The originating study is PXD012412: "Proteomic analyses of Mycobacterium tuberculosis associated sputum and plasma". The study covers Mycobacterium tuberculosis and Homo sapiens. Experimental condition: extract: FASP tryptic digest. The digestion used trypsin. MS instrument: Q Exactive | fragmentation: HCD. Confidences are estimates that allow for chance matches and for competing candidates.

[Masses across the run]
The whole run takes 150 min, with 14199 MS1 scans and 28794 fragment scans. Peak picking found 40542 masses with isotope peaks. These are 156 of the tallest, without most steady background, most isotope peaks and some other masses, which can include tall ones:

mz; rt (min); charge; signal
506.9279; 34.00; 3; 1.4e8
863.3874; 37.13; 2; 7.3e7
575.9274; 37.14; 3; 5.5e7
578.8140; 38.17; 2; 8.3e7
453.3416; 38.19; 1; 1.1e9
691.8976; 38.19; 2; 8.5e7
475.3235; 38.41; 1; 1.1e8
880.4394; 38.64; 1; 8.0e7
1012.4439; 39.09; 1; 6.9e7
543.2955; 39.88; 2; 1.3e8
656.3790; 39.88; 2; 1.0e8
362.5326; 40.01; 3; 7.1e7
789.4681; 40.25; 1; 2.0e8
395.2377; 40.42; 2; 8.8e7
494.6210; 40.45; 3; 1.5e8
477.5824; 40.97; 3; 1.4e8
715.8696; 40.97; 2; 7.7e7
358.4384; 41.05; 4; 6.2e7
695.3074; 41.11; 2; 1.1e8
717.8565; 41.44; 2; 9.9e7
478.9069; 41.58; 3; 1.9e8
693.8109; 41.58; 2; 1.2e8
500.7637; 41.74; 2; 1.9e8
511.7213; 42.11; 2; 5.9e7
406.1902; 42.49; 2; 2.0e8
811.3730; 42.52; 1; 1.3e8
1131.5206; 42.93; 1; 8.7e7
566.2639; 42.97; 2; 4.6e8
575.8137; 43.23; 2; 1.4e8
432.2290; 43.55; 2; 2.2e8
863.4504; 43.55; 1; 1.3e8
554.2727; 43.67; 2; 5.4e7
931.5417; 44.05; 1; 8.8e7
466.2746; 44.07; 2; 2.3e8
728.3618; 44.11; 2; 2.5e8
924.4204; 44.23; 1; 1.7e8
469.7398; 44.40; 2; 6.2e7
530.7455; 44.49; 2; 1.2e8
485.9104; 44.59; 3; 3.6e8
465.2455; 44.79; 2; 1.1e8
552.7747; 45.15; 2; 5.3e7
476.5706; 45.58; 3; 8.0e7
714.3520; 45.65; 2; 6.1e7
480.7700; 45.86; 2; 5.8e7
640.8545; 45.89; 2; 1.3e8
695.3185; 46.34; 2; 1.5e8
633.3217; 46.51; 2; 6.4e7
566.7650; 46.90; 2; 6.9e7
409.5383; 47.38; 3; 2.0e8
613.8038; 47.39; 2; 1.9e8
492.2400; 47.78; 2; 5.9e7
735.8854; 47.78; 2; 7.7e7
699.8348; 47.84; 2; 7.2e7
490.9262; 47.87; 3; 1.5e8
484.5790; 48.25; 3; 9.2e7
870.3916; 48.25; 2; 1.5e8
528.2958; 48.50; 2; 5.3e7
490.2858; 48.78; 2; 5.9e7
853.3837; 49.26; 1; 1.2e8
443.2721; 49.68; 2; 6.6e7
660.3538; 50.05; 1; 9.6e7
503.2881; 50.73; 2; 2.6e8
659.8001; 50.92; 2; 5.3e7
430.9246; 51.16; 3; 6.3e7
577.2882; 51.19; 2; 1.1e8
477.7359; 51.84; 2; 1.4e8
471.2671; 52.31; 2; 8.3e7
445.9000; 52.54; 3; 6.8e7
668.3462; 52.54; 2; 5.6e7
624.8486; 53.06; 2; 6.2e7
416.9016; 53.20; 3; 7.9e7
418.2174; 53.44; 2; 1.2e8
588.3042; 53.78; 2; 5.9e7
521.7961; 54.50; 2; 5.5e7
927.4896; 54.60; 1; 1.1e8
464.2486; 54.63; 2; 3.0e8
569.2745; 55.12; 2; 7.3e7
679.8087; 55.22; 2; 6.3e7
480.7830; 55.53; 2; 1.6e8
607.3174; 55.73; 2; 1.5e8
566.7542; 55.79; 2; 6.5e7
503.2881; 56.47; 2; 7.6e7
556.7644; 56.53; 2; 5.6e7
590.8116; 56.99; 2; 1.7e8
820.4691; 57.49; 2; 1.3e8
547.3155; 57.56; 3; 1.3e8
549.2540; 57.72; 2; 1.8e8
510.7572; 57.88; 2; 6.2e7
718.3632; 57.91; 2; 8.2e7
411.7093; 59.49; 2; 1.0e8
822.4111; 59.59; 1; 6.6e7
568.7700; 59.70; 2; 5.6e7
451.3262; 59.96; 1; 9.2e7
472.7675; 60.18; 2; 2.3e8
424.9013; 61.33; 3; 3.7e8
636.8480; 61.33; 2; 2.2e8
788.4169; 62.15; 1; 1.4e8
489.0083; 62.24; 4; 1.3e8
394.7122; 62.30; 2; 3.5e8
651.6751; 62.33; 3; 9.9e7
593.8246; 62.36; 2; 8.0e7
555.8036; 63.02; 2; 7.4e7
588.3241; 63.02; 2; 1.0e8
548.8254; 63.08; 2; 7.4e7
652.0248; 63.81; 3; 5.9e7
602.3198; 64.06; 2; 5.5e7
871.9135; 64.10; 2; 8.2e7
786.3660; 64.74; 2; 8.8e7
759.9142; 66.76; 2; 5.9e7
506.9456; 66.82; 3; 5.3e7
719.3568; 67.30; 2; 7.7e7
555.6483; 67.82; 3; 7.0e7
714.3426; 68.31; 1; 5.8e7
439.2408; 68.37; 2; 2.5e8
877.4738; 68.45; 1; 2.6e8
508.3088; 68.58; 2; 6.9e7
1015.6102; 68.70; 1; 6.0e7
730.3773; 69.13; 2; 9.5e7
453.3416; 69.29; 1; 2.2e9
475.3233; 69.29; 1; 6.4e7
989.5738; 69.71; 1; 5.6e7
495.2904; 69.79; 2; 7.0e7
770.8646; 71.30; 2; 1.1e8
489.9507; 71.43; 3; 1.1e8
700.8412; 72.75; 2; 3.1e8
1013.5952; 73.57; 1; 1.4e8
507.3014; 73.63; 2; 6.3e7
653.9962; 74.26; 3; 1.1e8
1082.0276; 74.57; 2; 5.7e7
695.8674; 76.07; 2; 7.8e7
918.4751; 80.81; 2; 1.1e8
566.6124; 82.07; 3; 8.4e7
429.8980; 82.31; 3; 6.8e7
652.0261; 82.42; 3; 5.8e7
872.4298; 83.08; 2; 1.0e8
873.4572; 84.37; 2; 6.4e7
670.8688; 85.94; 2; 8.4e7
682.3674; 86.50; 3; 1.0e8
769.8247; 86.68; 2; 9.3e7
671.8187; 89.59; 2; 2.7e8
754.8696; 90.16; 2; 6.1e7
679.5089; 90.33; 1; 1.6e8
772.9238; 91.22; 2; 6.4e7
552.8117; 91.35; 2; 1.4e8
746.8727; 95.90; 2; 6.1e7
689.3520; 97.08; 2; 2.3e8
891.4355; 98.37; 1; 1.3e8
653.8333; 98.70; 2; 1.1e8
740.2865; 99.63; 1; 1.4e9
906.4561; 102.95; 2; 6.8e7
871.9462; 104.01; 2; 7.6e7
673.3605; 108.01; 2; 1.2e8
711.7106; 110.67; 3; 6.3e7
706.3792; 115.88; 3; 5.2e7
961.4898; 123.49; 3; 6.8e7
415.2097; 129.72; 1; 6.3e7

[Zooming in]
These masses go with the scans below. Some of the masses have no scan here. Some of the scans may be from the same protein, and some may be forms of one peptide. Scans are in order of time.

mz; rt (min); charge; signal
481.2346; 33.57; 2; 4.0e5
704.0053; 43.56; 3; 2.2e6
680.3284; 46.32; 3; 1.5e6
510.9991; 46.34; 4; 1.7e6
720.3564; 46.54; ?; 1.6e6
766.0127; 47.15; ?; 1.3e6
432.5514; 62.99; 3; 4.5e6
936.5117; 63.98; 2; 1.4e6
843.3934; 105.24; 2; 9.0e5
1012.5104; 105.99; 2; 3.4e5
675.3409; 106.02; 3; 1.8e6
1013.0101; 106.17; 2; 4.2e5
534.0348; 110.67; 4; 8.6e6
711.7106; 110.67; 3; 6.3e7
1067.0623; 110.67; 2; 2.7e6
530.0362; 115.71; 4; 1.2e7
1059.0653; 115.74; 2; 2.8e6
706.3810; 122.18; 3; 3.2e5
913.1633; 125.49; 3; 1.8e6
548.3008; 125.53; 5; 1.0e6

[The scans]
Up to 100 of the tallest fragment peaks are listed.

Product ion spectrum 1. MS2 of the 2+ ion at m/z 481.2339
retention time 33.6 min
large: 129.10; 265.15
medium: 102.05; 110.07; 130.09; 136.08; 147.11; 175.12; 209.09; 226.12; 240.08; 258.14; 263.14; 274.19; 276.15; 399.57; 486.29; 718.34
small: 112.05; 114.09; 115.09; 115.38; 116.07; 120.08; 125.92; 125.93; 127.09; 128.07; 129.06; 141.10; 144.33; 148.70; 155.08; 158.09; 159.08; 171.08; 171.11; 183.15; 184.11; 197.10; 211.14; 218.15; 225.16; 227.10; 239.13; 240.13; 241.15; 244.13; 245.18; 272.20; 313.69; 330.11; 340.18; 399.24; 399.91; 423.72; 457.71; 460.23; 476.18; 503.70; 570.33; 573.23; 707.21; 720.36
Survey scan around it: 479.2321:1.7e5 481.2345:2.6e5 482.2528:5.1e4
Peaks accounted for:
129.10	y1-H2O
147.11	y1
486.29	y4
130.09	y1-NH3
226.12	b2-H2O
718.34	y6
258.14	y2-H2O
102.05	imm. E
276.15	y2
573.23	b5
340.18	internal EPL
330.11	b3-NH3
476.18	b4
423.72	y7++
244.13	b2
227.10	b2-NH3
Assignment: DKCEPLEK
Confidence: high, 99%
From: Alpha-1-acid glycoprotein 1 (ORM1, P02763) (or a close relative)

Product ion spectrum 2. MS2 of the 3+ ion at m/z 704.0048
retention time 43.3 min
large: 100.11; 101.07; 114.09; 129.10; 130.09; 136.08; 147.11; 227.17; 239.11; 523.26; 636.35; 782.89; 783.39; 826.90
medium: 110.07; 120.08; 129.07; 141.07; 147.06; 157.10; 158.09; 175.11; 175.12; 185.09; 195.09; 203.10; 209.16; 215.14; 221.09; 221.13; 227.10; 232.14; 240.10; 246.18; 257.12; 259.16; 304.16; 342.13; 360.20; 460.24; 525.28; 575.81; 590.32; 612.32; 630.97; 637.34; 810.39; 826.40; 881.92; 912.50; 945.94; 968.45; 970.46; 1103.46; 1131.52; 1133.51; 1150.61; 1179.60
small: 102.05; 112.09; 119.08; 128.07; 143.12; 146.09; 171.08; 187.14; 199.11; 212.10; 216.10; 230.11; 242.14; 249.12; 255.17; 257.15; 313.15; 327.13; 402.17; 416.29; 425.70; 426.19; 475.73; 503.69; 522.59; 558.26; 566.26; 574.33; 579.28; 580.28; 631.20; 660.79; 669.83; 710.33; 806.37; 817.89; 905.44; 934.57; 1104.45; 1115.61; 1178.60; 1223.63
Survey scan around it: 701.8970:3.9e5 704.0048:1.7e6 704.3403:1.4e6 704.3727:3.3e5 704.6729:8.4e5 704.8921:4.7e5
Peaks accounted for:
129.10	y1-H2O
130.09	y1-NH3
101.07	imm. Q
147.11	y1
783.39	y13++ M+1
782.89	y13++
826.90	y14++ M+1
826.40	y14++
185.09	b2-H2O
246.18	y2
881.92	y15-NH3++
175.11	a2
203.10	b2
120.08	imm. F
612.32	y10++
945.94	y16-NH3++
416.29	y4
817.89	y14-NH3++
669.83	y11++
934.57	y8
1223.63	y10
102.05	imm. E
313.15	b3-H2O
Assignment: TTQQSPEDC(pam)DFKKDGLVK
Confidence: medium, 70%
From: Cathelicidin antimicrobial peptide (CAMP, P49913), if the peptide is right

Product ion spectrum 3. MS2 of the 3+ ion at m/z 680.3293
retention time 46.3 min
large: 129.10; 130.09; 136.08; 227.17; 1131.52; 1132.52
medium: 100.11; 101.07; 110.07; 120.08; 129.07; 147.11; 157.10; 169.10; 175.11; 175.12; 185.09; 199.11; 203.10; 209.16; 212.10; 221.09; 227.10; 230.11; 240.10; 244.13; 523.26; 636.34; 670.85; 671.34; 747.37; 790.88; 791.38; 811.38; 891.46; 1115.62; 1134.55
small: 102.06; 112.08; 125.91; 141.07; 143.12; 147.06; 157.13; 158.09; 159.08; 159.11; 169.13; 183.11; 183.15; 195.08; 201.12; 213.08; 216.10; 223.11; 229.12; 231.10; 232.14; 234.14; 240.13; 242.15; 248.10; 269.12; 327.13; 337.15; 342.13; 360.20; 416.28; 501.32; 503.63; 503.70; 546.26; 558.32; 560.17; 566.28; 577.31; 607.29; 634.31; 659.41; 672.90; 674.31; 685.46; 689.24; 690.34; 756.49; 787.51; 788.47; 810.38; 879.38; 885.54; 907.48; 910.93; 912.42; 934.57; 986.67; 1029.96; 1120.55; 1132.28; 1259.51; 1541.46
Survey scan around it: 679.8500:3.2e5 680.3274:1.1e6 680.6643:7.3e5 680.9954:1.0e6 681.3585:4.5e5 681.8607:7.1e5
Peaks accounted for:
129.10	y1-H2O
130.09	y1-NH3
101.07	imm. Q
147.11	y1
185.09	b2-H2O
747.37	y13++
791.38	y14++ M+1
120.08	imm. F
203.10	b2
790.88	y14++
175.11	a2
416.28	y4
674.31	parent-H2O+++
787.51	y7
659.41	y6
102.06	imm. E
934.57	y8
634.31	y11++
546.26	b5
Assignment: TTQQSPEDCDFKKDGLVK
Confidence: high, 99%
From: Cathelicidin antimicrobial peptide (CAMP, P49913)

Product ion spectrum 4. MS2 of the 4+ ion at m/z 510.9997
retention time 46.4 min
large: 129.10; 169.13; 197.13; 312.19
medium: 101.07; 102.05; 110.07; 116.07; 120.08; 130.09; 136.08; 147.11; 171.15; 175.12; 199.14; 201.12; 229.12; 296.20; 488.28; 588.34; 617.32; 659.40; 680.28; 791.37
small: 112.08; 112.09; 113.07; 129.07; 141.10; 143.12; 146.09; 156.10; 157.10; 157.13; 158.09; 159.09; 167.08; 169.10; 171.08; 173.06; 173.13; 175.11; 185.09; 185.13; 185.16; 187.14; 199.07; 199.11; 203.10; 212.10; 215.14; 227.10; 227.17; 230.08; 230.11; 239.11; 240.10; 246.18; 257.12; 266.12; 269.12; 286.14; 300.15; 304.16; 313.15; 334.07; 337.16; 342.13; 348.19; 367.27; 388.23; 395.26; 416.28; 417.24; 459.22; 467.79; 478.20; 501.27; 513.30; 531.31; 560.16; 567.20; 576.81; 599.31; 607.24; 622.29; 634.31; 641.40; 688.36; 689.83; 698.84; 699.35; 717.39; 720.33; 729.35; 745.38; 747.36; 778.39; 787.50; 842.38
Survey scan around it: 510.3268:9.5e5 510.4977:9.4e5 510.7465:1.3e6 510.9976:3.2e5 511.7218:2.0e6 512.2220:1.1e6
Peaks accounted for:
129.10	y1-H2O
312.19	y8+++
130.09	y1-NH3
147.11	y1
120.08	imm. F
101.07	imm. Q
102.05	imm. E
659.40	y6
246.18	y2
203.10	b2
747.36	y13++
634.31	y11++
185.09	b2-H2O
467.79	y8++
459.22	b4
313.15	b3-H2O
560.16	internal PEDCD
689.83	y12-H2O++
576.81	y10++
698.84	y12++
416.28	y4
175.11	a2
342.13	internal PED
531.31	y5
787.50	y7
641.40	y6-H2O
513.30	y5-H2O
334.07	internal DCD
Assignment: TTQQSPEDCDFKKDGLVK with an M+2 precursor
Confidence: high, 99%
From: Cathelicidin antimicrobial peptide (CAMP, P49913)

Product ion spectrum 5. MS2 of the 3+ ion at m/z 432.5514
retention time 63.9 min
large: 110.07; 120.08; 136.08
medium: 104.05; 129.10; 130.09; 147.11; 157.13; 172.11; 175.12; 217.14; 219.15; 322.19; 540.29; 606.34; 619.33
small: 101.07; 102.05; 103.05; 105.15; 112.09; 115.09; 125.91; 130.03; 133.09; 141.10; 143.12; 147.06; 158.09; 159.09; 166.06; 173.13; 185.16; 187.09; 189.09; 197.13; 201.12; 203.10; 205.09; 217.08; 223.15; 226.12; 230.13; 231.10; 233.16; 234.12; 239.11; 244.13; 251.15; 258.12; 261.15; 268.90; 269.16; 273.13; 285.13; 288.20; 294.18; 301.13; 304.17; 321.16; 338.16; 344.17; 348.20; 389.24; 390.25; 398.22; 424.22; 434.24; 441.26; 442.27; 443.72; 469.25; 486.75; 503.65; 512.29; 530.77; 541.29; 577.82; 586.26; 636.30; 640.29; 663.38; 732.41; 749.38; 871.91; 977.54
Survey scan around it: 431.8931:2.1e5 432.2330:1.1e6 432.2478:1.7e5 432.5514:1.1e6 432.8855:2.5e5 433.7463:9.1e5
Peaks accounted for:
120.08	imm. F
110.07	imm. H
136.08	imm. Y
129.10	y1-H2O
147.11	y1
130.09	y1-NH3
219.15	a2
749.38	y6
173.13	internal LS-CO
301.13	internal YH
321.16	y2
636.30	y5
434.24	y3
223.15	internal HL-CO
251.15	internal HL
443.72	y7++
273.13	internal YH-CO
201.12	internal LS
Assignment: FVYHLSDLC(pam)K
Confidence: medium, 75%
From: Immunoglobulin J chain (JCHAIN, P01591), if the peptide is right

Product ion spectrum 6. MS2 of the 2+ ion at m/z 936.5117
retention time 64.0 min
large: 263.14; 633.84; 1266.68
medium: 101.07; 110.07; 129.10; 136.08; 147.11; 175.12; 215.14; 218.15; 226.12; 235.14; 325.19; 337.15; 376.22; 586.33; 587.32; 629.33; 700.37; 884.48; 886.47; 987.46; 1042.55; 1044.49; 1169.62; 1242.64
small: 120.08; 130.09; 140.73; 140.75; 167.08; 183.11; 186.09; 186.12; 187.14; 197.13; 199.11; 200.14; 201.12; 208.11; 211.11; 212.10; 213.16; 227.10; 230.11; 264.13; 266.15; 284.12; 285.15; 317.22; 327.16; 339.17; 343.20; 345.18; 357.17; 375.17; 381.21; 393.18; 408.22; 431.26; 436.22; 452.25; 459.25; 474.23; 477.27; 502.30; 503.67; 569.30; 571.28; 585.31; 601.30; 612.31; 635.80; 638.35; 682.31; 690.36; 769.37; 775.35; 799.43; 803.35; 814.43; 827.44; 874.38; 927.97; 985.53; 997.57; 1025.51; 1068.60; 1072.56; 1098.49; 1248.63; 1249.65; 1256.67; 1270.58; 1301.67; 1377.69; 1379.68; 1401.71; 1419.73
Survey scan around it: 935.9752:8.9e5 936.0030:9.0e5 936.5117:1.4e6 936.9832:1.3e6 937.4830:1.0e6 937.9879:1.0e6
Peaks accounted for: no ion series assigned
Assignment: unassigned

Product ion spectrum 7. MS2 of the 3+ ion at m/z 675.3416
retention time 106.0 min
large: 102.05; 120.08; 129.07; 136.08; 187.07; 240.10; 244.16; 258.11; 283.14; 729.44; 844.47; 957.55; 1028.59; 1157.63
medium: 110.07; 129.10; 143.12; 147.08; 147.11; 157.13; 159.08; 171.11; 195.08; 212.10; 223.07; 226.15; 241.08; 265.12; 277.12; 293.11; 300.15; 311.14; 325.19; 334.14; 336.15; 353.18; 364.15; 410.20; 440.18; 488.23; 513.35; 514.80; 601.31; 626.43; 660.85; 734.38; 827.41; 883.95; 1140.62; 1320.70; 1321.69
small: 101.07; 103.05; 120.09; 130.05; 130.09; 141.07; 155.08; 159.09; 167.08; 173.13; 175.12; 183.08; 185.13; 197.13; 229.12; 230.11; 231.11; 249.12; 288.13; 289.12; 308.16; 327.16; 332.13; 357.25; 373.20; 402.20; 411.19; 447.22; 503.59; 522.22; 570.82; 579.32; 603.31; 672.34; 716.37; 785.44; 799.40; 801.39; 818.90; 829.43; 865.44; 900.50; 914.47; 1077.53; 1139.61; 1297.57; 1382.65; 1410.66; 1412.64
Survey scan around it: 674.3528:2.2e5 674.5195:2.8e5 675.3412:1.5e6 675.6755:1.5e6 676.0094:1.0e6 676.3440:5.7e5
Peaks accounted for:
240.10	b2-H2O
120.08	imm. F
136.08	imm. Y
844.47	y7
1028.59	y9
244.16	y2
102.05	a1
729.44	y6
283.14	internal FY-CO
957.55	y8
1157.63	y10
187.07	internal GE
258.11	b2
300.15	internal LGE
293.11	internal YE
334.14	internal GEF
353.18	b3-H2O
129.10	y1-H2O
147.11	y1
311.14	internal FY
827.41	y14++
734.38	y12++
1320.70	y11
660.85	y11++
171.11	internal LG
226.15	y2-H2O
241.08	b2-NH3
513.35	y4
277.12	internal EF
265.12	internal YE-CO
440.18	internal EFY
364.15	internal YEA
626.43	y5
143.12	internal LG-CO
488.23	internal DCLR
410.20	b4-H2O
883.95	y15++
514.80	y9++
1140.62	y10-H2O M+1
157.13	internal AL-CO
159.08	internal GE-CO
249.12	internal EF-CO
579.32	y10++
447.22	internal LGEF
1139.61	y10-H2O
185.13	internal AL
357.25	y3
101.07	imm. Q
130.09	y1-NH3
230.11	a2
229.12	internal LD
373.20	internal CLR
332.13	internal LDC
411.19	b4-NH3
818.90	y14-NH3++
Assignment: EQLGEFYEALDCLRIPK
Confidence: high, 99%
From: Alpha-1-acid glycoprotein 1 (ORM1, P02763)

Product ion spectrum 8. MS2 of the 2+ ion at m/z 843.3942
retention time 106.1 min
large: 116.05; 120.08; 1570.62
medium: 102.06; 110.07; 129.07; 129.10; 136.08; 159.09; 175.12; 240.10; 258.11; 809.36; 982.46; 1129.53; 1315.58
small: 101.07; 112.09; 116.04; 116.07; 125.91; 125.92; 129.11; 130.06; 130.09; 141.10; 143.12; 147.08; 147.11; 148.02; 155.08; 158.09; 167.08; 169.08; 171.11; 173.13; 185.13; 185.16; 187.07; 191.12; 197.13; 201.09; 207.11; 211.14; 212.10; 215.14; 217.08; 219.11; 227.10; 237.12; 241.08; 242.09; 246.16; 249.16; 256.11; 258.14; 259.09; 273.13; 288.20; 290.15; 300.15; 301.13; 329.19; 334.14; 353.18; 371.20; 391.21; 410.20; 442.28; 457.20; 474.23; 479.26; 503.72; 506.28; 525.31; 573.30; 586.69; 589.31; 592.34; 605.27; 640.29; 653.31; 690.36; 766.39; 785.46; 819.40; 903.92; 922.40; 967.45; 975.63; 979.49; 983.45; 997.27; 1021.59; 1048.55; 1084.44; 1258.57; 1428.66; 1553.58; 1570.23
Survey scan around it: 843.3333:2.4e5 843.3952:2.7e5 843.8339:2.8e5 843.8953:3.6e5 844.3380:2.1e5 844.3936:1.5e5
Against scan 7, the neutral mass is about 338.23 Da lighter. The peaks in common include scan 7's b2. Shifted by that mass: that scan's y4 to 175.12 (y1 here), y5 to 288.20 (y2 here), y6 to 391.21 (y3 here), y9 to 690.36 (y6 here), y10 to 819.40 (y7 here).
Peaks accounted for:
120.08	imm. F
175.12	y1
136.08	imm. Y
982.46	y8
1129.53	y9
240.10	b2-H2O
102.06	a1
1315.58	y11
258.11	b2
690.36	y6
353.18	b3-H2O
1428.66	y12
819.40	y7
391.21	y3
112.09	imm. R-NH3
101.07	imm. Q
158.09	y1-NH3
1258.57	y10
129.11	imm. R
410.20	y7++
300.15	internal LGE
288.20	y2
334.14	internal GEF
241.08	b2-NH3
Assignment: EQLGEFYEALDCLR
Confidence: high, 99%
From: Alpha-1-acid glycoprotein 1 (ORM1, P02763)

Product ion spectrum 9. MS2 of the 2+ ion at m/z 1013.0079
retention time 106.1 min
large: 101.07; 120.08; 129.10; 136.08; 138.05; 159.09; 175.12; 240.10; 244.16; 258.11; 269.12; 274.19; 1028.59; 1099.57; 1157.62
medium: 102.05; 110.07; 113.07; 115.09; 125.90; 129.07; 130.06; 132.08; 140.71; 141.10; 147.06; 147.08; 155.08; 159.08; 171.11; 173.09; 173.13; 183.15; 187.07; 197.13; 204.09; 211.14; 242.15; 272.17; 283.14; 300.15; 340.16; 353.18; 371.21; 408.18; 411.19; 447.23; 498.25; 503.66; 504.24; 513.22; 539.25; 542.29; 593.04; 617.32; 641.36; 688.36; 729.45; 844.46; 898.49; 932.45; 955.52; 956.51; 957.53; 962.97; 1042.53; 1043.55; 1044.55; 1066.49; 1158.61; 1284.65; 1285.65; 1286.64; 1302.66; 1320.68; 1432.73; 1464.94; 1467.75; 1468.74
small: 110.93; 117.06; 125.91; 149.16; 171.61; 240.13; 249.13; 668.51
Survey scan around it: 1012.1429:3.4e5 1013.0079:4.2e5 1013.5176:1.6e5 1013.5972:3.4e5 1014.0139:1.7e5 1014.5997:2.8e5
Peaks accounted for:
120.08	imm. F
1028.59	y9
136.08	imm. Y
1157.62	y10
258.11	b2
244.16	y2
240.10	b2-H2O
129.10	y1-H2O
101.07	imm. Q
844.46	y7
353.18	b3-H2O
1320.68	y11
957.53	y8
1467.75	y12
300.15	internal LGE
1302.66	y11-H2O
102.05	a1
539.25	b5-H2O
Assignment: EQLGEFYEALDCLRIPK with an M+1 precursor
Confidence: high, 99%
From: Alpha-1-acid glycoprotein 1 (ORM1, P02763)

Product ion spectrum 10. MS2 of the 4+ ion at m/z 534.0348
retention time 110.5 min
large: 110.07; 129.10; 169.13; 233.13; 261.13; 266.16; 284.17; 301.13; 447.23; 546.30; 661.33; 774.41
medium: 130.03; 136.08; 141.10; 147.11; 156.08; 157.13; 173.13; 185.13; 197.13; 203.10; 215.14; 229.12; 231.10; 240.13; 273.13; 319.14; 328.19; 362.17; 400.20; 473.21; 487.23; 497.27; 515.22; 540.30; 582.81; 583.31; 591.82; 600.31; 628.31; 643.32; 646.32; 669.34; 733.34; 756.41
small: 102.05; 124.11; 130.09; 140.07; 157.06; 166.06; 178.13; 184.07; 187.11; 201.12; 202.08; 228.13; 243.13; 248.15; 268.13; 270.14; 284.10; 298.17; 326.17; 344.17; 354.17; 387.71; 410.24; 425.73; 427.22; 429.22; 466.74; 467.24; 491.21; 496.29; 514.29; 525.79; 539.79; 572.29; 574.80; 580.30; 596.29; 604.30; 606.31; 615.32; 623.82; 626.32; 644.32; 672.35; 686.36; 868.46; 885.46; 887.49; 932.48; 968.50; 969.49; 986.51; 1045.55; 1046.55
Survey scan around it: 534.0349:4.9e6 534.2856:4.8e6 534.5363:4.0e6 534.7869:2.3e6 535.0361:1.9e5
Peaks accounted for:
110.07	imm. H
661.33	y5
233.13	a2
774.41	y6
284.17	y2
266.16	y2-H2O
261.13	b2
546.30	y4
301.13	internal YH
447.23	y3
129.10	y1-H2O
197.13	b2-CH4SO
136.08	imm. Y
231.10	internal TE
515.22	internal DVYH
756.41	y6-H2O
669.34	b6-CH4SO
273.13	internal YH-CO
643.32	y5-H2O
147.11	y1
173.13	internal SI-CO
362.17	b3
157.13	internal AL-CO
540.30	b5-CH4SO
203.10	internal TE-CO
229.12	internal ID
400.20	internal VYH
215.14	internal LT
328.19	internal IDV
473.21	b4-H2O
733.34	b6
185.13	internal AL
497.27	y17++++
932.48	b8
202.08	internal NS
491.21	b4
130.09	y1-NH3
604.30	b5
102.05	imm. E
298.17	b3-CH4SO
387.71	y6++
201.12	internal SI
623.82	b11++
429.22	y3-H2O
580.30	b10++
427.22	b4-CH4SO
887.49	y7
228.13	internal LN
184.07	internal NS-H2O
466.74	b8++
1046.55	b9 M+1
243.13	internal EL
1045.55	b9
Assignment: M(ox)LTELEKALNSIIDVYHK
Confidence: high, 99%
From: Protein S100-A8 (S100A8, P05109)

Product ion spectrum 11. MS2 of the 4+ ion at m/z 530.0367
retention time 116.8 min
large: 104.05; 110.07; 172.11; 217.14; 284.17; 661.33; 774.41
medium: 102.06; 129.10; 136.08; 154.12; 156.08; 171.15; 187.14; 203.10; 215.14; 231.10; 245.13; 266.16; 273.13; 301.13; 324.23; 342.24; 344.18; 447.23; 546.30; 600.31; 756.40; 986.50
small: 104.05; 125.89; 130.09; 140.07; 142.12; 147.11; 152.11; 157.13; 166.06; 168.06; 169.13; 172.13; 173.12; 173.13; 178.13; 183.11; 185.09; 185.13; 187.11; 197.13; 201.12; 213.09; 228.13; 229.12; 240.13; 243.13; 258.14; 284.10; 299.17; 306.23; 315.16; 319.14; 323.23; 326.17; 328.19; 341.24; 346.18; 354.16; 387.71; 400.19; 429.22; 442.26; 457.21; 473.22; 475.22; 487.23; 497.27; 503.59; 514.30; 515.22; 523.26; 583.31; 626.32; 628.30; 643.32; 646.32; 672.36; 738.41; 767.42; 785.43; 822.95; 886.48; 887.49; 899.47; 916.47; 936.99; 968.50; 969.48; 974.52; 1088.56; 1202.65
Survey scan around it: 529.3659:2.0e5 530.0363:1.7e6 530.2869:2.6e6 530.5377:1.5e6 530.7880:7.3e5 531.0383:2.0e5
Compared with scan 10, this peptide measures about 15.99 Da lighter. Recurring here: scan 10's y2, y3, y4, y5, y6, y6++, y7 and y17++++. Shifted by that mass: that scan's b2 to 245.13, b3 to 346.18, b4 to 475.22, b8 to 916.47.
Peaks accounted for:
217.14	a2
110.07	imm. H
104.05	imm. M
774.41	y6
284.17	y2
661.33	y5
129.10	y1-H2O
266.16	y2-H2O
203.10	internal TE-CO
231.10	internal TE
301.13	internal YH
546.30	y4
447.23	y3
245.13	b2
215.14	internal LT
136.08	imm. Y
187.14	internal LT-CO
344.18	internal LTE
756.40	y6-H2O
273.13	internal YH-CO
102.06	imm. E
387.71	y6++
643.32	y5-H2O
240.13	internal EK-H2O
229.12	internal ID
515.22	internal DVYH
243.13	internal EL
130.09	y1-NH3
887.49	y7
916.47	b8
328.19	internal IDV
197.13	internal LT-H2O
157.13	internal AL-CO
974.52	y8
1088.56	y9
173.13	internal SI-CO
400.19	internal VYH
442.26	internal LEKA
147.11	y1
326.17	internal LTE-H2O
672.36	b12++
258.14	internal EK
346.18	b3
201.12	internal SI
457.21	b4-H2O
936.99	y16++
899.47	b8-NH3
315.16	internal LNS
228.13	internal LN
185.13	internal AL
473.22	internal TELE
213.09	internal TE-H2O
299.17	internal ALN
497.27	y17++++
183.11	internal SI-H2O
886.48	y15++
475.22	b4
Assignment: MLTELEKALNSIIDVYHK
Confidence: high, 99%
From: Protein S100-A8 (S100A8, P05109)

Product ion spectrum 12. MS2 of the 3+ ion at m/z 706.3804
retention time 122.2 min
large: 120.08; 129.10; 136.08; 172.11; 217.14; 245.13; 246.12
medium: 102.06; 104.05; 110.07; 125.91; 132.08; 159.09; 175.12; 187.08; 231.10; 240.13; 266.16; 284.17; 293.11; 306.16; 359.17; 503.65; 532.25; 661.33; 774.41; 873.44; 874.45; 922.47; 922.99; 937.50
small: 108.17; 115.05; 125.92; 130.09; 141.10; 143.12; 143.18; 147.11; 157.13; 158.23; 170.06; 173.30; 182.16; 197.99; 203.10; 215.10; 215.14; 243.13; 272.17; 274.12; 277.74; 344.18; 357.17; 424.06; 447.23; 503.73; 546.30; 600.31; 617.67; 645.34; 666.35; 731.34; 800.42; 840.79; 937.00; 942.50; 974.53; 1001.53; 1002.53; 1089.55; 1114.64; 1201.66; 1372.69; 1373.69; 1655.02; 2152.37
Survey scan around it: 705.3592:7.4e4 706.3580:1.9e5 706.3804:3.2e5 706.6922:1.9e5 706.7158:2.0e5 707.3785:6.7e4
Same neutral mass as scan 11, in a different charge state, but 5 min later. Recurring here: that scan's y1, y2, y3, y4, y5, y6, y8 and y16++.
Peaks accounted for:
217.14	a2
136.08	imm. Y
129.10	y1-H2O
245.13	b2
110.07	imm. H
104.05	imm. M
774.41	y6
284.17	y2
266.16	y2-H2O
102.06	imm. E
661.33	y5
974.53	y8
546.30	y4
130.09	y1-NH3
937.00	y16++
344.18	internal LTE
147.11	y1
1201.66	y10
447.23	y3
Assignment: MLTELEKALNSIIDVYHK
Confidence: high, 99%
From: Protein S100-A8 (S100A8, P05109)

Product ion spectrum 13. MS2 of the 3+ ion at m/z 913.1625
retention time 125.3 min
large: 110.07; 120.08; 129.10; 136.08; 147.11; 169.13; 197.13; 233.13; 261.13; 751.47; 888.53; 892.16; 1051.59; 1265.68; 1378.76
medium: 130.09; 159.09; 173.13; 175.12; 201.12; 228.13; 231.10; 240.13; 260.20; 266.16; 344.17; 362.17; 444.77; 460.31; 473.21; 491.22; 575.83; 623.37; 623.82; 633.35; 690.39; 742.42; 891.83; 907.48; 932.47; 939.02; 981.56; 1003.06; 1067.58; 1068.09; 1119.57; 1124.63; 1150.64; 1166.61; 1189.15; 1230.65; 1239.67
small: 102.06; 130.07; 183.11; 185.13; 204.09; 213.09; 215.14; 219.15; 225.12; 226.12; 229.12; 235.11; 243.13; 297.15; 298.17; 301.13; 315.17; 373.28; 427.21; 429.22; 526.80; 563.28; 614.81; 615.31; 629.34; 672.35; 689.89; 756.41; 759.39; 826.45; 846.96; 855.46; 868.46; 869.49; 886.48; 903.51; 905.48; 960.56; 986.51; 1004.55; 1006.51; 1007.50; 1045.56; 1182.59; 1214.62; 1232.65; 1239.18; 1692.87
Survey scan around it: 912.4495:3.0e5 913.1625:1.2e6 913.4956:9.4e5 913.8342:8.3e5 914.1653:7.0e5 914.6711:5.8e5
Compared with scan 10, the neutral mass is about 604.36 Da heavier. The peaks in common include scan 10's b2, b3, b4, b8, b9, b11++ and y1. Shifted by that mass, divided by the ion's charge: that scan's y2 to 888.53 (y7 here), y3 to 1051.59 (y8 here), y5 to 1265.68 (y10 here), y6 to 1378.76 (y11 here), y6++ to 689.89 (y11++ here).
Peaks accounted for:
233.13	a2
129.10	y1-H2O
261.13	b2
147.11	y1
1051.59	y8
136.08	imm. Y
110.07	imm. H
1265.68	y10
892.16	parent-CH4SO+++ M+1
888.53	y7
751.47	y6
197.13	b2-CH4SO
1378.76	y11
130.09	y1-NH3
362.17	b3
623.37	y5
260.20	y2
444.77	y7++
623.82	b11++
1003.06	y17++
575.83	y9++
491.22	b4
932.47	b8
231.10	internal TE
1230.65	b21-H2O++
201.12	internal SI
939.02	y16++
473.21	b4-H2O
633.35	y10++
891.83	parent-CH4SO+++
981.56	b9-CH4SO
228.13	internal LN
460.31	y4
907.48	parent-NH3+++
266.16	internal HK
173.13	internal SI-CO
615.31	b11-H2O++ M+1
1239.18	y21++
297.15	internal LNS-H2O
215.14	internal LT
298.17	b3-CH4SO
429.22	internal YHK
689.89	y11++
315.17	internal LNS
229.12	internal ID
102.06	imm. E
903.51	y15++
614.81	b11-H2O++
183.11	internal SI-H2O
213.09	internal TE-H2O
373.28	y3
243.13	internal EL
846.96	y14++
1045.56	b9
225.12	internal EL-H2O
185.13	internal AL
301.13	internal YH
Assignment: M(ox)LTELEKALNSIIDVYHKYSLIK
Confidence: high, 99%
From: Protein S100-A8 (S100A8, P05109)

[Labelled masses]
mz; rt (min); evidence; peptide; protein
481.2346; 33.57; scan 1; DKCEPLEK; ORM1 (or a close relative)
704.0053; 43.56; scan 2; TTQQSPEDC(pam)DFKKDGLVK (uncertain); CAMP, if the peptide is right
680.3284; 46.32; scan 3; TTQQSPEDCDFKKDGLVK; CAMP
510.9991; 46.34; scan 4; TTQQSPEDCDFKKDGLVK with an M+2 precursor; CAMP
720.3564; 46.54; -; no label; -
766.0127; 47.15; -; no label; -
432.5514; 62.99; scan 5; FVYHLSDLC(pam)K (uncertain); JCHAIN, if the peptide is right
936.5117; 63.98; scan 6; no label; -
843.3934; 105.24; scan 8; EQLGEFYEALDCLR; ORM1
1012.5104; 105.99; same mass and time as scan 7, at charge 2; EQLGEFYEALDCLRIPK; ORM1
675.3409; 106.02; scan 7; EQLGEFYEALDCLRIPK; ORM1
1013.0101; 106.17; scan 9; EQLGEFYEALDCLRIPK with an M+1 precursor; ORM1
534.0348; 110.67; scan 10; M(ox)LTELEKALNSIIDVYHK; S100A8
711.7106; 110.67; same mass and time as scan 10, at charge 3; M(ox)LTELEKALNSIIDVYHK; S100A8
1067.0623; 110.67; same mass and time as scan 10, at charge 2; M(ox)LTELEKALNSIIDVYHK; S100A8
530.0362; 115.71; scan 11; MLTELEKALNSIIDVYHK; S100A8
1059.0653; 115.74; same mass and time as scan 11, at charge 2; MLTELEKALNSIIDVYHK; S100A8
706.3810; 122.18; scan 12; MLTELEKALNSIIDVYHK; S100A8
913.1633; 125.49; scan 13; M(ox)LTELEKALNSIIDVYHKYSLIK; S100A8
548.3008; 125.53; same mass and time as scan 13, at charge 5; M(ox)LTELEKALNSIIDVYHKYSLIK; S100A8

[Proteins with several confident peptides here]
- Scans 1, 7, 8 and 9: 3 peptides of Alpha-1-acid glycoprotein 1 (ORM1, P02763). These scans cover residues 154-170 and 181-188 of its 201 residues. 1 of the peptides could also come from a close relative.
- Scans 10, 11, 12 and 13: 2 peptides of Protein S100-A8 (S100A8, P05109). These scans cover residues 1-23 of its 93 residues.